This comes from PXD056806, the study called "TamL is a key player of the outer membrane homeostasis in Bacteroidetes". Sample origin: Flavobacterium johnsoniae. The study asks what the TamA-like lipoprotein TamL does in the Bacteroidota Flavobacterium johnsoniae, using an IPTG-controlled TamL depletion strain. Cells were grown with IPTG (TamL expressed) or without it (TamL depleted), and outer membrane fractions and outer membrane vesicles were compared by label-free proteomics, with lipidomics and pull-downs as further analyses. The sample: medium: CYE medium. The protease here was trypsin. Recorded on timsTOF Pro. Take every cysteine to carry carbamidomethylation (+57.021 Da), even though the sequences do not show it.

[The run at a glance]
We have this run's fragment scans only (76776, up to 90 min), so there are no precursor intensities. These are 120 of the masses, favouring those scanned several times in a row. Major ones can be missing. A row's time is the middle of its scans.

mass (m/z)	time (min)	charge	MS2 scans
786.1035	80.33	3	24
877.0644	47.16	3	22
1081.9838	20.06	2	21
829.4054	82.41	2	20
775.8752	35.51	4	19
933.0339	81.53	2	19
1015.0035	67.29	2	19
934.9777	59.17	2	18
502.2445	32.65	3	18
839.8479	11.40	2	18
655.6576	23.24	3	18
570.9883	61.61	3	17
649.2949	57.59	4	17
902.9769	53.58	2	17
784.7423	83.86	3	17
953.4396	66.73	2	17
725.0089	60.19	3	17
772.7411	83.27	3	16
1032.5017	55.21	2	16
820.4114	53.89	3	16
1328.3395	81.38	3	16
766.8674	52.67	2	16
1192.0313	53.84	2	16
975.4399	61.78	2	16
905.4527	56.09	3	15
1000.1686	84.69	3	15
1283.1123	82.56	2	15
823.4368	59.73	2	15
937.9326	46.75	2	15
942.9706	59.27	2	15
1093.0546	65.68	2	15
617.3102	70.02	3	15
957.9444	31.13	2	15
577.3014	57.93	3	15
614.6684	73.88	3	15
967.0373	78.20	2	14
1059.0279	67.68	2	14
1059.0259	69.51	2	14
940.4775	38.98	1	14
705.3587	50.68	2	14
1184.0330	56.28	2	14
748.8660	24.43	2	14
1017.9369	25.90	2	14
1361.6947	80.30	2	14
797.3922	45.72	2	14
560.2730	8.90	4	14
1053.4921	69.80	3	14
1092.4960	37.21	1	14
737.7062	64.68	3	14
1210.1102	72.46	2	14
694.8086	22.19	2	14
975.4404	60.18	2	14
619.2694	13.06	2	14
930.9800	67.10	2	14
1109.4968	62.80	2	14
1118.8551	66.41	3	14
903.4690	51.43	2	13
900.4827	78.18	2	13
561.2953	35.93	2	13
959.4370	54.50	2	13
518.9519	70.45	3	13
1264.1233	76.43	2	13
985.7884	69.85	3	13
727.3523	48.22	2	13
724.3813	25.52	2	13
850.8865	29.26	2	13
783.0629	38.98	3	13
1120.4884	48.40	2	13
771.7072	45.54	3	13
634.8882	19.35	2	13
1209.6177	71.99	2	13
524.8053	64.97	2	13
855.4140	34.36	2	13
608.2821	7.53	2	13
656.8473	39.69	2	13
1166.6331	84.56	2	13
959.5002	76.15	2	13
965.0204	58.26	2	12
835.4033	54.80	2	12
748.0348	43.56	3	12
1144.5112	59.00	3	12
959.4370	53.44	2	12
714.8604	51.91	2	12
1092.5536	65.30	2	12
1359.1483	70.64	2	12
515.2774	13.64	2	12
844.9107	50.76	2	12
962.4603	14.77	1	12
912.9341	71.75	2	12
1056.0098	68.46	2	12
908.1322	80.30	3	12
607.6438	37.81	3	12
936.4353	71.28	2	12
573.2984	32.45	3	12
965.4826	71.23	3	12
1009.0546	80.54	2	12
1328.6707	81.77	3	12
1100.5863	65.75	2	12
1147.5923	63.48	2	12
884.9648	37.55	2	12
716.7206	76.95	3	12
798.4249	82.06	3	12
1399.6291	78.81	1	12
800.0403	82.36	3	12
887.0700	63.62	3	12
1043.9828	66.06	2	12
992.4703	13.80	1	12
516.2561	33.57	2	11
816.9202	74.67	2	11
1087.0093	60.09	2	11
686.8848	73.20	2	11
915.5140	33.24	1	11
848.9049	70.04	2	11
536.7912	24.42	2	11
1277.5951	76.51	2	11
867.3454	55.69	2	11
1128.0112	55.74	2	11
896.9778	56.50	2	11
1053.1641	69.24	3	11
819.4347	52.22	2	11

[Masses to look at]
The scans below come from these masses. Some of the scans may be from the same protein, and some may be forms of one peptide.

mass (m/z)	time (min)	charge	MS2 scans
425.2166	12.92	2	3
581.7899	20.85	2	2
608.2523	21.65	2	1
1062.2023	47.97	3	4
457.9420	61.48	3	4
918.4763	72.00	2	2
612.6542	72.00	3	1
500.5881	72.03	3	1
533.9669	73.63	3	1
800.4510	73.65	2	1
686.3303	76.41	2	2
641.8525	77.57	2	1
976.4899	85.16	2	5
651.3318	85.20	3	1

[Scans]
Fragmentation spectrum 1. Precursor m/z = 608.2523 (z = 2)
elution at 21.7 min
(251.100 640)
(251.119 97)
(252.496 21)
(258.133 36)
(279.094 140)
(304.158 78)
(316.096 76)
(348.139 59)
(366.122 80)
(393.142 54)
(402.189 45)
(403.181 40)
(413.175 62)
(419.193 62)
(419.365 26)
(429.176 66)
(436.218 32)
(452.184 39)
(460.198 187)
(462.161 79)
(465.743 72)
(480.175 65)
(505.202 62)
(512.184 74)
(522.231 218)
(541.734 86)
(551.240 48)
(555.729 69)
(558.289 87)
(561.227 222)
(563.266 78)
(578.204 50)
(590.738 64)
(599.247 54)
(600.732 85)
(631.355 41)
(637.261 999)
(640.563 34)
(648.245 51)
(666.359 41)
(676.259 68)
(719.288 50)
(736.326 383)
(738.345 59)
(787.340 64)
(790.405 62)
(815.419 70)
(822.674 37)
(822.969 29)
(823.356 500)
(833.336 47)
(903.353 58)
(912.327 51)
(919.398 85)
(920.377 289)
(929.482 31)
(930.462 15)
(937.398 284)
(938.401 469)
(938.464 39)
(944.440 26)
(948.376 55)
Best hit: DYNSVDMSER
Est. probability: 99%
Peaks accounted for:
m/z 251.100: a2
m/z 279.094: b2
m/z 304.158: y2
m/z 393.142: b3
m/z 403.181: y7-H2O(2+)
m/z 460.198: y8-H2O(2+)
m/z 462.161: b4-H2O
m/z 480.175: b4
m/z 505.202: y4-NH3
m/z 522.231: y4
m/z 541.734: y9-H2O(2+)
m/z 561.227: b5-H2O
m/z 599.247: parent-H2O(2+)
m/z 637.261: y5
m/z 676.259: b6-H2O
m/z 719.288: y6-NH3
m/z 736.326: y6
m/z 823.356: y7
m/z 912.327: b8
m/z 919.398: y8-H2O
m/z 920.377: y8-NH3
m/z 937.398: y8

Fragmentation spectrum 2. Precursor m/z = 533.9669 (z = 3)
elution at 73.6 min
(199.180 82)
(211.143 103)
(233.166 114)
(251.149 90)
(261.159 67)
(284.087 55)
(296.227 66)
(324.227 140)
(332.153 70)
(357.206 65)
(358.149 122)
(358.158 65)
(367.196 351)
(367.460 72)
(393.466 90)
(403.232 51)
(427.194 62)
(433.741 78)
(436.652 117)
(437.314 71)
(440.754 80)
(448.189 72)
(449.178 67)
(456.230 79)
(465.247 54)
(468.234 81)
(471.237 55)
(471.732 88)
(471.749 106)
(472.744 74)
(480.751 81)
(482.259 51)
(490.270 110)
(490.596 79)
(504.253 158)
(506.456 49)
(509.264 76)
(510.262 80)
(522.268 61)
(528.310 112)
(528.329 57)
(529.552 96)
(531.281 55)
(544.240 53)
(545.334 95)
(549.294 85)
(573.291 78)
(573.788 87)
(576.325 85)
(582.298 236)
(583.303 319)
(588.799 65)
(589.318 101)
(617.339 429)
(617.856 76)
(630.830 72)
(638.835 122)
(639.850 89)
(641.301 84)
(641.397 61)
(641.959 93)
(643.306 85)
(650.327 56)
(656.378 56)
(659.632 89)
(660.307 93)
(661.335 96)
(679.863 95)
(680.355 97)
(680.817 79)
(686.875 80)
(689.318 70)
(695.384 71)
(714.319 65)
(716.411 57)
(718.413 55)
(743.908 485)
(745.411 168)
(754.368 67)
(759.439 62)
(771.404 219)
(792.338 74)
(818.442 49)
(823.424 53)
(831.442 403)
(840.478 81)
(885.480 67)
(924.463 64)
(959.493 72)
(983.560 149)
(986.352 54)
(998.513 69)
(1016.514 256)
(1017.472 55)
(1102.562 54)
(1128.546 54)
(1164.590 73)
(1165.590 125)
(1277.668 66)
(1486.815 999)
Best hit: IPLLFGQDVIHGYK
Est. probability: 99%
Peaks accounted for:
m/z 211.143: b2
m/z 233.166: internal LF-CO
m/z 251.149: internal IH
m/z 261.159: internal LF
m/z 324.227: b3
m/z 358.149: internal HGY
m/z 367.196: y3
m/z 437.314: b4
m/z 465.247: internal DVIH
m/z 471.237: y8-H2O(2+)
m/z 471.732: y8-NH3(2+)
m/z 504.253: y4
m/z 573.291: y10-H2O(2+)
m/z 573.788: y10-NH3(2+)
m/z 582.298: y10(2+)
m/z 617.339: y5
m/z 638.835: y11(2+)
m/z 641.397: b6
m/z 656.378: internal PLLFGQ
m/z 686.875: y12-NH3(2+)
m/z 695.384: y12(2+)
m/z 716.411: y6
m/z 743.908: y13(2+)
m/z 831.442: y7
m/z 959.493: y8
m/z 983.560: b9
m/z 998.513: y9-H2O
m/z 1016.514: y9
m/z 1486.815: y13

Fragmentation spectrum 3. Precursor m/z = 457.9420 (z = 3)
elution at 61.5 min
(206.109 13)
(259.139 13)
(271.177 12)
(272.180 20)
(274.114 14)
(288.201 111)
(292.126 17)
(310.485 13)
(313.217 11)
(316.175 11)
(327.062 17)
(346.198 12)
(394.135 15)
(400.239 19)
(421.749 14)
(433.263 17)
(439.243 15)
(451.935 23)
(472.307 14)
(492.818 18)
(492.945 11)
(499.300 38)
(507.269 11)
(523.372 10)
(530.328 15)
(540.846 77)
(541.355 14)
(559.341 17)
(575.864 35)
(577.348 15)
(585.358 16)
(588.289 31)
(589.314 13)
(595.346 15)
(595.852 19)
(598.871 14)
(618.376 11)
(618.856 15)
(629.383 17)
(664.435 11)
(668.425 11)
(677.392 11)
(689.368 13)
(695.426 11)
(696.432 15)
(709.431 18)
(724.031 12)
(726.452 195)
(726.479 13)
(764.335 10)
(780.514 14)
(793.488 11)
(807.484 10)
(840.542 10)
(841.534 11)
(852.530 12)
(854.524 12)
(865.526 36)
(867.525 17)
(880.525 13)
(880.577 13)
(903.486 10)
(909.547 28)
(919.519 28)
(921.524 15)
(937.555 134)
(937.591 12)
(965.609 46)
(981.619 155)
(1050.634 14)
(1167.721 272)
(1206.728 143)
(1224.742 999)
Best hit: FGSVVRPVLELR
Est. probability: 99%
Peaks accounted for:
m/z 271.177: y2-NH3
m/z 274.114: b3-H2O
m/z 288.201: y2
m/z 292.126: b3
m/z 421.749: b8(2+)
m/z 433.263: y7-NH3(2+)
m/z 451.935: parent-H2O(3+)
m/z 530.328: y4
m/z 540.846: y9(2+)
m/z 709.431: y6-NH3
m/z 726.452: y6
m/z 865.526: y7-NH3
m/z 937.555: b9-H2O
m/z 981.619: y8
m/z 1167.721: y10
m/z 1206.728: y11-H2O
m/z 1224.742: y11

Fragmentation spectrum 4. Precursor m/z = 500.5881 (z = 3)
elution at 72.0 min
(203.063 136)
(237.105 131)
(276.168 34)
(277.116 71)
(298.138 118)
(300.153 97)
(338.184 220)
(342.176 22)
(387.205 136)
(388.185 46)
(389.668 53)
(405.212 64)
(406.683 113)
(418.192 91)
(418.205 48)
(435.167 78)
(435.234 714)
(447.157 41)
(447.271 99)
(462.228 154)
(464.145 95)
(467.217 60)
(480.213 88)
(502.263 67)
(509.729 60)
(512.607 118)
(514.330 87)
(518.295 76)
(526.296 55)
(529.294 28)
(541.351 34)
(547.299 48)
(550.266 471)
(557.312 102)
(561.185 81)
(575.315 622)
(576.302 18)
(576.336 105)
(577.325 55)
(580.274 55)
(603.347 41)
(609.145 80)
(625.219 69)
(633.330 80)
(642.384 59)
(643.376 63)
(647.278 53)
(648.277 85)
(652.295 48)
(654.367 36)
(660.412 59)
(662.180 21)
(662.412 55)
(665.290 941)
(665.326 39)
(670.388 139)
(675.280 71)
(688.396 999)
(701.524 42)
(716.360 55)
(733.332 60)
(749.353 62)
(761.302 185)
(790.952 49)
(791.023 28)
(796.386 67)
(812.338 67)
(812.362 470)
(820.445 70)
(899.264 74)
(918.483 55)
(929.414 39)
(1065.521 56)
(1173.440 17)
Best hit: KFELGLFDDPYR
Est. probability: 99%
Peaks accounted for:
m/z 276.168: b2
m/z 277.116: internal FE
m/z 300.153: internal ELG
m/z 338.184: y2
m/z 387.205: b3-H2O
m/z 388.185: b3-NH3
m/z 405.212: b3
m/z 406.683: y6(2+)
m/z 418.205: y3-NH3
m/z 435.234: y3
m/z 518.295: b4
m/z 550.266: y4
m/z 557.312: b5-H2O
m/z 575.315: b5
m/z 647.278: y5-H2O
m/z 665.290: y5
m/z 670.388: b6-H2O
m/z 688.396: b6
m/z 812.362: y6
m/z 1065.521: b9

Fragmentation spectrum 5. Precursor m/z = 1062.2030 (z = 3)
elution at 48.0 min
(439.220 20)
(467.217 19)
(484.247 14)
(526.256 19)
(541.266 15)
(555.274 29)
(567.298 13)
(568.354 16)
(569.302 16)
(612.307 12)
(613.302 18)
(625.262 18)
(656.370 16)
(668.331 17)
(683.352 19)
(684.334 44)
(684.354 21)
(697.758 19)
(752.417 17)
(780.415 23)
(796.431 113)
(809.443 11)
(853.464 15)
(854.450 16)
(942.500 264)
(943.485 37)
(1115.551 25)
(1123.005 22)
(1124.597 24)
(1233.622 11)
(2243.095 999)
Best hit: VAATEAAASGIHWTFAPM[+15.9949]VDISRDPRWGR
Est. probability: 60%
Peaks accounted for:
m/z 942.500: b11
m/z 1124.597: y9-H2O
m/z 2243.095: b22

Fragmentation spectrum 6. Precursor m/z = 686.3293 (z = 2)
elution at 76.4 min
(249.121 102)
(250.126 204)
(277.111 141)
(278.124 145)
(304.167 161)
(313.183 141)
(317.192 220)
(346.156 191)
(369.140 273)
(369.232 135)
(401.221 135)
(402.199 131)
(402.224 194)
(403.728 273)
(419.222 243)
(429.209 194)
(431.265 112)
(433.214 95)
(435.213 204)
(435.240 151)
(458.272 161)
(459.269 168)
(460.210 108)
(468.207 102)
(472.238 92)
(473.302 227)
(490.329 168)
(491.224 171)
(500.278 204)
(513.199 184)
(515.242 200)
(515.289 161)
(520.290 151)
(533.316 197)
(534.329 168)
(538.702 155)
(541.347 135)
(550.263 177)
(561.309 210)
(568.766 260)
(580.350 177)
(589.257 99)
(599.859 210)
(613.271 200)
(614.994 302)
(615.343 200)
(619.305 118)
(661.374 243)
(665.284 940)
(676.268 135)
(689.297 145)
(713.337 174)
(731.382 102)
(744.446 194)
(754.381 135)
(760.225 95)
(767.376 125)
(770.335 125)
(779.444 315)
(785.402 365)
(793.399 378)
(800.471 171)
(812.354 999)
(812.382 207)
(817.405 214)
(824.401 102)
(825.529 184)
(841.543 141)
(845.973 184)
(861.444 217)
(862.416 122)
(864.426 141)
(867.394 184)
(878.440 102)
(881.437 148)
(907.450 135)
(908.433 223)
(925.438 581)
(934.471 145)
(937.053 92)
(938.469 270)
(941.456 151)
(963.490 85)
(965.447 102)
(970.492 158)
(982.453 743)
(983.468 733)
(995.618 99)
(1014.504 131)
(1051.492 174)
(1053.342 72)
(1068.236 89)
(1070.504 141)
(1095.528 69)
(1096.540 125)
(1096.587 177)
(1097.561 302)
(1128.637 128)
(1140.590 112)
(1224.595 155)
Against scan 4, the neutral mass is about 128.10 Da lighter. Shared peaks include that scan's y3, y4, y5 and y6.
Best hit: FELGLFDDPYR
Est. probability: 99%
Peaks accounted for:
m/z 249.121: a2
m/z 429.209: b4-H2O
m/z 431.265: internal LGLF
m/z 435.240: y3
m/z 550.263: y4
m/z 665.284: y5
m/z 812.354: y6
m/z 925.438: y7
m/z 965.447: y8-NH3
m/z 982.453: y8
m/z 1095.528: y9
m/z 1224.595: y10

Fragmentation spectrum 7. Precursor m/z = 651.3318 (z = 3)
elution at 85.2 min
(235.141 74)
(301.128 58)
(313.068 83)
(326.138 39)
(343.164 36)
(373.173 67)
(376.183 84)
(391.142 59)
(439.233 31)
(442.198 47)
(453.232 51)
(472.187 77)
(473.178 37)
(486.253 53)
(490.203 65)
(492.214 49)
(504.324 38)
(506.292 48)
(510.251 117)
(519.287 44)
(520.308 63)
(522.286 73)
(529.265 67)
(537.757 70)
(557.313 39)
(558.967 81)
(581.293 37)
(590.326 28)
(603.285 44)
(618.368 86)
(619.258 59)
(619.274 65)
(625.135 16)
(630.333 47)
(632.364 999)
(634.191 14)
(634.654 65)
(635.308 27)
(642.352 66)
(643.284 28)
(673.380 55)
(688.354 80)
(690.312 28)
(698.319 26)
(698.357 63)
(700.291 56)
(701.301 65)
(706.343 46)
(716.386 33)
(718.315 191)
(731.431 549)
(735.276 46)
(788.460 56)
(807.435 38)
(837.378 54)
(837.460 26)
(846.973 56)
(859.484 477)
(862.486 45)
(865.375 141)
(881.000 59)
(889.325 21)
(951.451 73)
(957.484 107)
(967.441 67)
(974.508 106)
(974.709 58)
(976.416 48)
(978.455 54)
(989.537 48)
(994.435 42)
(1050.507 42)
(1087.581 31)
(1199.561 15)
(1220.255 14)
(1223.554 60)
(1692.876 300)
Best hit: DLCTLDFLDQVIDSGIK
Est. probability: 99%
Peaks accounted for:
m/z 343.164: internal DQV
m/z 373.173: internal IDSG
m/z 472.187: b4-H2O
m/z 490.203: b4
m/z 519.287: y5
m/z 603.285: b5
m/z 632.364: y6
m/z 690.312: a6
m/z 700.291: b6-H2O
m/z 718.315: b6
m/z 731.431: y7
m/z 837.378: a7
m/z 859.484: y8
m/z 865.375: b7
m/z 957.484: y9-NH3
m/z 974.508: y9
m/z 978.455: b8
m/z 1087.581: y10

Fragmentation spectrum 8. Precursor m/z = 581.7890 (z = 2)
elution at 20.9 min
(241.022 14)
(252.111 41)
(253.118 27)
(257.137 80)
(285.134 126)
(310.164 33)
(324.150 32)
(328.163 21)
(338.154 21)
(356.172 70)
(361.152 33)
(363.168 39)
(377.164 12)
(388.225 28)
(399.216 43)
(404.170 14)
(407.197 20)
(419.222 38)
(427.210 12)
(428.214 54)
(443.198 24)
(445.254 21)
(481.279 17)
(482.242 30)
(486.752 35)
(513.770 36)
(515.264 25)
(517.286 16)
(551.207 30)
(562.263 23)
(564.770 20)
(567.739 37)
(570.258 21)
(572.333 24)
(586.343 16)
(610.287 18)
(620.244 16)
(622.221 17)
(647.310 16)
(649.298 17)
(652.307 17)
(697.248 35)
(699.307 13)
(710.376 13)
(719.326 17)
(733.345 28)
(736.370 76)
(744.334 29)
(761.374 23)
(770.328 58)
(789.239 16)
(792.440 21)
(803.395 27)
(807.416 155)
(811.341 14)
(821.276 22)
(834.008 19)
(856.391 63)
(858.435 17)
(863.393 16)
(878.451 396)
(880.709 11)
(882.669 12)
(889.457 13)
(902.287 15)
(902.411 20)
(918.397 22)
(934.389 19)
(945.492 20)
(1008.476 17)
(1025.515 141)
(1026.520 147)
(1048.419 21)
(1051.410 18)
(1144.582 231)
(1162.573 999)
Best hit: HFAAYGAGVGGR
Est. probability: 99%
Peaks accounted for:
m/z 257.137: a2
m/z 285.134: b2
m/z 324.150: b6(2+)
m/z 356.172: b3
m/z 363.168: internal AAYG
m/z 388.225: y4
m/z 399.216: a4
m/z 427.210: b4
m/z 445.254: y5
m/z 736.370: y8
m/z 807.416: y9
m/z 878.451: y10
m/z 1008.476: y11-NH3
m/z 1025.515: y11
m/z 1026.520: y11 M+1
m/z 1162.573: parent

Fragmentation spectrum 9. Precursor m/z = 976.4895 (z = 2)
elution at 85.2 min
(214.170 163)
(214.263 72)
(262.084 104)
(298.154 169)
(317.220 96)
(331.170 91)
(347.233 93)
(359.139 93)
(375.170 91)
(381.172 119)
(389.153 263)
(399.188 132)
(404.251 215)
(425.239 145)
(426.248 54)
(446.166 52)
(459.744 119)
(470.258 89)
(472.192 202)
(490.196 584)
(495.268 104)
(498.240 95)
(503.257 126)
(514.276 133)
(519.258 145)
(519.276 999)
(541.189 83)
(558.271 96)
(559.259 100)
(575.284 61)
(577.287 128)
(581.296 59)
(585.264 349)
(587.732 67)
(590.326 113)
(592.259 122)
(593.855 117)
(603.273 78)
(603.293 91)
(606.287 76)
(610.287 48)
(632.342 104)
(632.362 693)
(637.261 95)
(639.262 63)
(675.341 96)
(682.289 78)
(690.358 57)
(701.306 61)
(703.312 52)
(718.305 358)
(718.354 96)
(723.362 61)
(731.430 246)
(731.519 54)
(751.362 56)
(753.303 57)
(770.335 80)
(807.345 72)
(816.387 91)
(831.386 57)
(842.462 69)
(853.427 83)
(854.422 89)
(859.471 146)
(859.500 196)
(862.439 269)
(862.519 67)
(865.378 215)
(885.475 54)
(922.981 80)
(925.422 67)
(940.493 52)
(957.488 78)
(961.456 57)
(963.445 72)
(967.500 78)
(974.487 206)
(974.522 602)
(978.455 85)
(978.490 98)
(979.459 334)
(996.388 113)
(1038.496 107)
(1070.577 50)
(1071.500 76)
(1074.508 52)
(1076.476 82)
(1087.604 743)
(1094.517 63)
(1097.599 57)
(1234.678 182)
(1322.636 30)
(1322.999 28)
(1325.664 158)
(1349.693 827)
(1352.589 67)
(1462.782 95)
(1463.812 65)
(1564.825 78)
The same neutral mass as scan 7, in a different charge state and at about the same time. Shared peaks include that scan's b7, b8, y5, y6, y7, y8, y9 and y10.
Best hit: DLCTLDFLDQVIDSGIK
Est. probability: 99%
Peaks accounted for:
m/z 262.084: internal CT
m/z 317.220: y3
m/z 375.170: internal LCT
m/z 389.153: b3
m/z 404.251: y4
m/z 472.192: b4-H2O
m/z 490.196: b4
m/z 519.276: y5
m/z 575.284: a5
m/z 585.264: b5-H2O
m/z 603.273: b5
m/z 632.362: y6
m/z 675.341: y12(2+)
m/z 718.305: b6
m/z 731.430: y7
m/z 842.462: y8-NH3
m/z 853.427: y15-H2O(2+)
m/z 859.500: y8
m/z 862.439: y15(2+)
m/z 865.378: b7
m/z 957.488: y9-NH3
m/z 967.500: parent-H2O(2+)
m/z 974.522: y9
m/z 978.455: b8
m/z 1070.577: y10-NH3
m/z 1087.604: y10
m/z 1234.678: y11
m/z 1349.693: y12
m/z 1462.782: y13

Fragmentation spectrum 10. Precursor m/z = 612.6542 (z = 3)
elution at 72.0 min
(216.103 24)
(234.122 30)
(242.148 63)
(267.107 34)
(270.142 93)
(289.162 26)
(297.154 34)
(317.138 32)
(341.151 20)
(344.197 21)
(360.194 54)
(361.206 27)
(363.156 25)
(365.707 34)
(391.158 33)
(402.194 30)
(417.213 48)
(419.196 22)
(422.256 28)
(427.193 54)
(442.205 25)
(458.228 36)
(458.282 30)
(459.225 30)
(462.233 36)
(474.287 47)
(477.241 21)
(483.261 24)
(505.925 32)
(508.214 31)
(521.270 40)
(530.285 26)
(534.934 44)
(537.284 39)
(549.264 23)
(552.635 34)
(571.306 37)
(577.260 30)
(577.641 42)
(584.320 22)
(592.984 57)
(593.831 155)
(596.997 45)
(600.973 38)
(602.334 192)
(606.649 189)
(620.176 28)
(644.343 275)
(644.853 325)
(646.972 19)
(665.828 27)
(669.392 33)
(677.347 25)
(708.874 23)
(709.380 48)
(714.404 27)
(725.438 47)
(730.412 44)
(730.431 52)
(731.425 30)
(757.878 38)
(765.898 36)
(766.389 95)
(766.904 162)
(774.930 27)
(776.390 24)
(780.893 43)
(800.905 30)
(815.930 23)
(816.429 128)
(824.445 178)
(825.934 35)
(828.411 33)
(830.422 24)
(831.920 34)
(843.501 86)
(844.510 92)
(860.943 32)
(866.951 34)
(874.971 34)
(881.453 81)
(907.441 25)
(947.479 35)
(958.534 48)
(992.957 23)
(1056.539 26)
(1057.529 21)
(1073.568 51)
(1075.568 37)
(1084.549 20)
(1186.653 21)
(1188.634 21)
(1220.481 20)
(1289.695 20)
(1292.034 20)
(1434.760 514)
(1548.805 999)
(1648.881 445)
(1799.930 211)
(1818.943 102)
Best hit: STVNFTIDDLKEIANR
Est. probability: 99%
Peaks accounted for:
m/z 270.142: b3-H2O
m/z 289.162: y2
m/z 360.194: y3
m/z 365.707: y6(2+)
m/z 402.194: b4
m/z 422.256: y7(2+)
m/z 462.233: internal TVNF
m/z 521.270: a5
m/z 537.284: y9(2+)
m/z 549.264: b5
m/z 584.320: y5-H2O
m/z 593.831: y10(2+)
m/z 602.334: y5
m/z 606.649: parent-H2O(3+)
m/z 644.343: y11(2+)
m/z 708.874: y12-H2O(2+)
m/z 709.380: y12-NH3(2+)
m/z 730.412: y6
m/z 765.898: b14-NH3(2+)
m/z 766.389: y13-NH3(2+)
m/z 815.930: y14-NH3(2+)
m/z 824.445: y14(2+)
m/z 843.501: y7
m/z 844.510: y7 M+1
m/z 874.971: y15(2+)
m/z 958.534: y8
m/z 1056.539: y9-NH3
m/z 1073.568: y9
m/z 1186.653: y10
m/z 1434.760: y12
m/z 1548.805: y13

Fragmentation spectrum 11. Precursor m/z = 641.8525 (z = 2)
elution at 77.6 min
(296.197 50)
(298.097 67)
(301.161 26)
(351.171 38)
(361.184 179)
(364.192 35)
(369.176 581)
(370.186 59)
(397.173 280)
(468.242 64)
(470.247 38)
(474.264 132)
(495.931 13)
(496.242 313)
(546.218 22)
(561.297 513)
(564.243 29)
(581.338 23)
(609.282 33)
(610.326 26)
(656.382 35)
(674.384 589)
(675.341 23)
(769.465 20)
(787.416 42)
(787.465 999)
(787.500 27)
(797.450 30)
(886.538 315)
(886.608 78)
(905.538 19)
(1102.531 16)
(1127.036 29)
Best hit: [-17.0265]-QADVVILSIGER
Est. probability: 99%
Peaks accounted for:
m/z 361.184: y3
m/z 369.176: a4
m/z 397.173: b4
m/z 468.242: a5
m/z 474.264: y4
m/z 496.242: b5
m/z 561.297: y5
m/z 656.382: y6-H2O
m/z 674.384: y6
m/z 769.465: y7-H2O
m/z 787.465: y7
m/z 886.538: y8

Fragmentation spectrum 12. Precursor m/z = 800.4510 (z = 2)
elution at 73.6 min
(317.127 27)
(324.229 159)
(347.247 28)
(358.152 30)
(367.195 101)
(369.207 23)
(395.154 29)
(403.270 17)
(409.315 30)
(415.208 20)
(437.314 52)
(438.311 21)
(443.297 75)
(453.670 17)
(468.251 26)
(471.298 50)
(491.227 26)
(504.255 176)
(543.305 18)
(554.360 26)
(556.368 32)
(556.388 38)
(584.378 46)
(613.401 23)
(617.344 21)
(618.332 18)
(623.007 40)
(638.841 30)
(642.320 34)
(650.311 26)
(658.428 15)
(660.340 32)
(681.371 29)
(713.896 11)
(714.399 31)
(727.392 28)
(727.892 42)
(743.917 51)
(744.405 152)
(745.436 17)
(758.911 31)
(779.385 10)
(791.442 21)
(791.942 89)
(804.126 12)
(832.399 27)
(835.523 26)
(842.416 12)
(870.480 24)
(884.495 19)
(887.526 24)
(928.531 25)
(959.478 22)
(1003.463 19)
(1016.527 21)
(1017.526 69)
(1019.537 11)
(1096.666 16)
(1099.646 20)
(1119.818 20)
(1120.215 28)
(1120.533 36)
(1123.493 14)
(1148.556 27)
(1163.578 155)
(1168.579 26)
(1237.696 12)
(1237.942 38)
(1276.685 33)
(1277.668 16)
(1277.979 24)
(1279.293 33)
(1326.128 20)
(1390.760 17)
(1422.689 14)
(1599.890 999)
Same neutral mass as scan 2, in a different charge state and at about the same time. Recurring here: scan 2's b4, y3, y4, y5, y8, y9, y11(2+) and y13(2+).
Best hit: IPLLFGQDVIHGYK
Est. probability: 99%
Peaks accounted for:
m/z 324.229: b3
m/z 358.152: internal HGY
m/z 367.195: y3
m/z 437.314: b4
m/z 471.298: internal PLLF
m/z 504.255: y4
m/z 556.388: a5
m/z 584.378: b5
m/z 617.344: y5
m/z 638.841: y11(2+)
m/z 727.392: b13(2+)
m/z 727.892: b13(2+) M+1
m/z 743.917: y13(2+)
m/z 791.442: parent-H2O(2+)
m/z 791.942: parent-NH3(2+)
m/z 884.495: b8
m/z 959.478: y8
m/z 1016.527: y9
m/z 1163.578: y10
m/z 1276.685: y11
m/z 1599.890: parent

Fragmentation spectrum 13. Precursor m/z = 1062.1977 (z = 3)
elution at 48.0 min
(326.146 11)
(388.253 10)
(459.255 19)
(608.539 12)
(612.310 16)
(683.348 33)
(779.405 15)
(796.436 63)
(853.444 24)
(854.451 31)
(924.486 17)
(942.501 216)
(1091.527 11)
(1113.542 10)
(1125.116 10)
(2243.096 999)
Best hit: VAATEAAASGIHWTFAPM[+15.9949]VDISRDPRWGR
Est. probability: 60%
Peaks accounted for:
m/z 924.486: b11-H2O
m/z 942.501: b11
m/z 1113.542: y18-NH3(2+)
m/z 2243.096: b22

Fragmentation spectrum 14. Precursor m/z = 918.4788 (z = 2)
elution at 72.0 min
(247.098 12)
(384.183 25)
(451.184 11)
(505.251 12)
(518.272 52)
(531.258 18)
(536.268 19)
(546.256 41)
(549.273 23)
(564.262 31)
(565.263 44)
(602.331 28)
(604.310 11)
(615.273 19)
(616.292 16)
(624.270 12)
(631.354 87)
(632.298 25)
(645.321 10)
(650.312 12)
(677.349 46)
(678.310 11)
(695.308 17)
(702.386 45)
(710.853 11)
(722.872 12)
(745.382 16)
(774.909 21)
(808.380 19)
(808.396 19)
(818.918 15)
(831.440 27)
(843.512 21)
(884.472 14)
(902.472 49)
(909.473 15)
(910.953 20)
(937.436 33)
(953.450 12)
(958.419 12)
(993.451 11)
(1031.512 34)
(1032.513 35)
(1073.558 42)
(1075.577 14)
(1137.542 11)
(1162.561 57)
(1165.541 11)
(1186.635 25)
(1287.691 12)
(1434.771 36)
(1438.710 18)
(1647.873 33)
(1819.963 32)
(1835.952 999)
Same neutral mass as scan 10, in a different charge state and at about the same time. Recurring here: scan 10's b5, y5, y7, y9, y10 and y12.
Best hit: STVNFTIDDLKEIANR
Est. probability: 99%
Peaks accounted for:
m/z 384.183: b4-H2O
m/z 531.258: b5-H2O
m/z 549.273: b5
m/z 602.331: y5
m/z 632.298: b6-H2O
m/z 650.312: b6
m/z 745.382: b7-H2O
m/z 774.909: y13(2+)
m/z 843.512: y7
m/z 909.473: parent-H2O(2+)
m/z 993.451: b9
m/z 1073.558: y9
m/z 1186.635: y10
m/z 1287.691: y11
m/z 1434.771: y12
m/z 1647.873: y14
m/z 1835.952: parent

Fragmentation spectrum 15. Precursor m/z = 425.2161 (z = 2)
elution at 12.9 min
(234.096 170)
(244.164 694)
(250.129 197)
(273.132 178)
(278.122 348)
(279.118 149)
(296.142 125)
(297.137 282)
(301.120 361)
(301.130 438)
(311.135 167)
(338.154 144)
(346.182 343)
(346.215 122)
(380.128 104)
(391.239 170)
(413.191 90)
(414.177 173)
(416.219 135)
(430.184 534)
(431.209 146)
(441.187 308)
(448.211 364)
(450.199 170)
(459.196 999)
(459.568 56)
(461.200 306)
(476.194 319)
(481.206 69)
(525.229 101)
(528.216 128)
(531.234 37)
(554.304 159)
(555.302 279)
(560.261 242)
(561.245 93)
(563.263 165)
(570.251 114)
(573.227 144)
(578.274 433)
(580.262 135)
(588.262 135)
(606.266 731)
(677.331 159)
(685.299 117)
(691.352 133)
Best hit: GTHYFPK
Est. probability: 95%
Peaks accounted for:
m/z 244.164: y2
m/z 278.122: b3-H2O
m/z 346.182: y5(2+)
m/z 391.239: y3
m/z 416.219: parent-H2O(2+)
m/z 441.187: b4-H2O
m/z 459.196: b4
m/z 554.304: y4
m/z 578.274: a5
m/z 588.262: b5-H2O
m/z 606.266: b5
m/z 685.299: b6-H2O
m/z 691.352: y5

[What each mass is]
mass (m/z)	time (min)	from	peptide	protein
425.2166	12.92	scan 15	GTHYFPK	Predicted collagenase (Porphyromonas type) MEROPS family U32 (A5FLH8)
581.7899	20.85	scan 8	HFAAYGAGVGGR	Periplasmic beta-glucosidase (A0A1M5GDM2)
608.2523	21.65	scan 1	DYNSVDMSER	Periplasmic beta-glucosidase (A0A1M5GDM2)
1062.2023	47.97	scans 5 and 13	VAATEAAASGIHWTFAPM[+15.9949]VDISRDPRWGR (uncertain)	a variant or close relative of Periplasmic beta-glucosidase (A0A1M5GDM2), if the peptide is right
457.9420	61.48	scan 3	FGSVVRPVLELR	Periplasmic beta-glucosidase (A0A1M5GDM2)
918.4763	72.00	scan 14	STVNFTIDDLKEIANR	Predicted collagenase (Porphyromonas type) MEROPS family U32 (A5FLH8)
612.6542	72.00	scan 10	STVNFTIDDLKEIANR	Predicted collagenase (Porphyromonas type) MEROPS family U32 (A5FLH8)
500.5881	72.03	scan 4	KFELGLFDDPYR	Periplasmic beta-glucosidase (A0A1M5GDM2)
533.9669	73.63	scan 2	IPLLFGQDVIHGYK	Periplasmic beta-glucosidase (A0A1M5GDM2)
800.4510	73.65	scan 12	IPLLFGQDVIHGYK	Periplasmic beta-glucosidase (A0A1M5GDM2)
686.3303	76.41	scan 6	FELGLFDDPYR	Periplasmic beta-glucosidase (A0A1M5GDM2)
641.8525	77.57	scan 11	[-17.0265]-QADVVILSIGER	Periplasmic beta-glucosidase (A0A1M5GDM2)
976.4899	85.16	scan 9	DLCTLDFLDQVIDSGIK	Predicted collagenase (Porphyromonas type) MEROPS family U32 (A5FLH8)
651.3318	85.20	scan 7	DLCTLDFLDQVIDSGIK	Predicted collagenase (Porphyromonas type) MEROPS family U32 (A5FLH8)

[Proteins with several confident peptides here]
- Scans 1, 2, 3, 4, 6, 8, 11 and 12: 7 peptides of Periplasmic beta-glucosidase (SAMN05444388_101366, A0A1M5GDM2). These scans cover residues 97-110, 202-223, 346-357, 476-487 and 670-681 of its 743 residues. Scans 5 and 13 may belong here too.
- Scans 7, 9, 10, 14 and 15: 3 peptides of Predicted collagenase (Porphyromonas type) MEROPS family U32 (Fjoh_0903, A5FLH8). These scans cover residues 43-58, 235-251 and 335-341 of its 413 residues.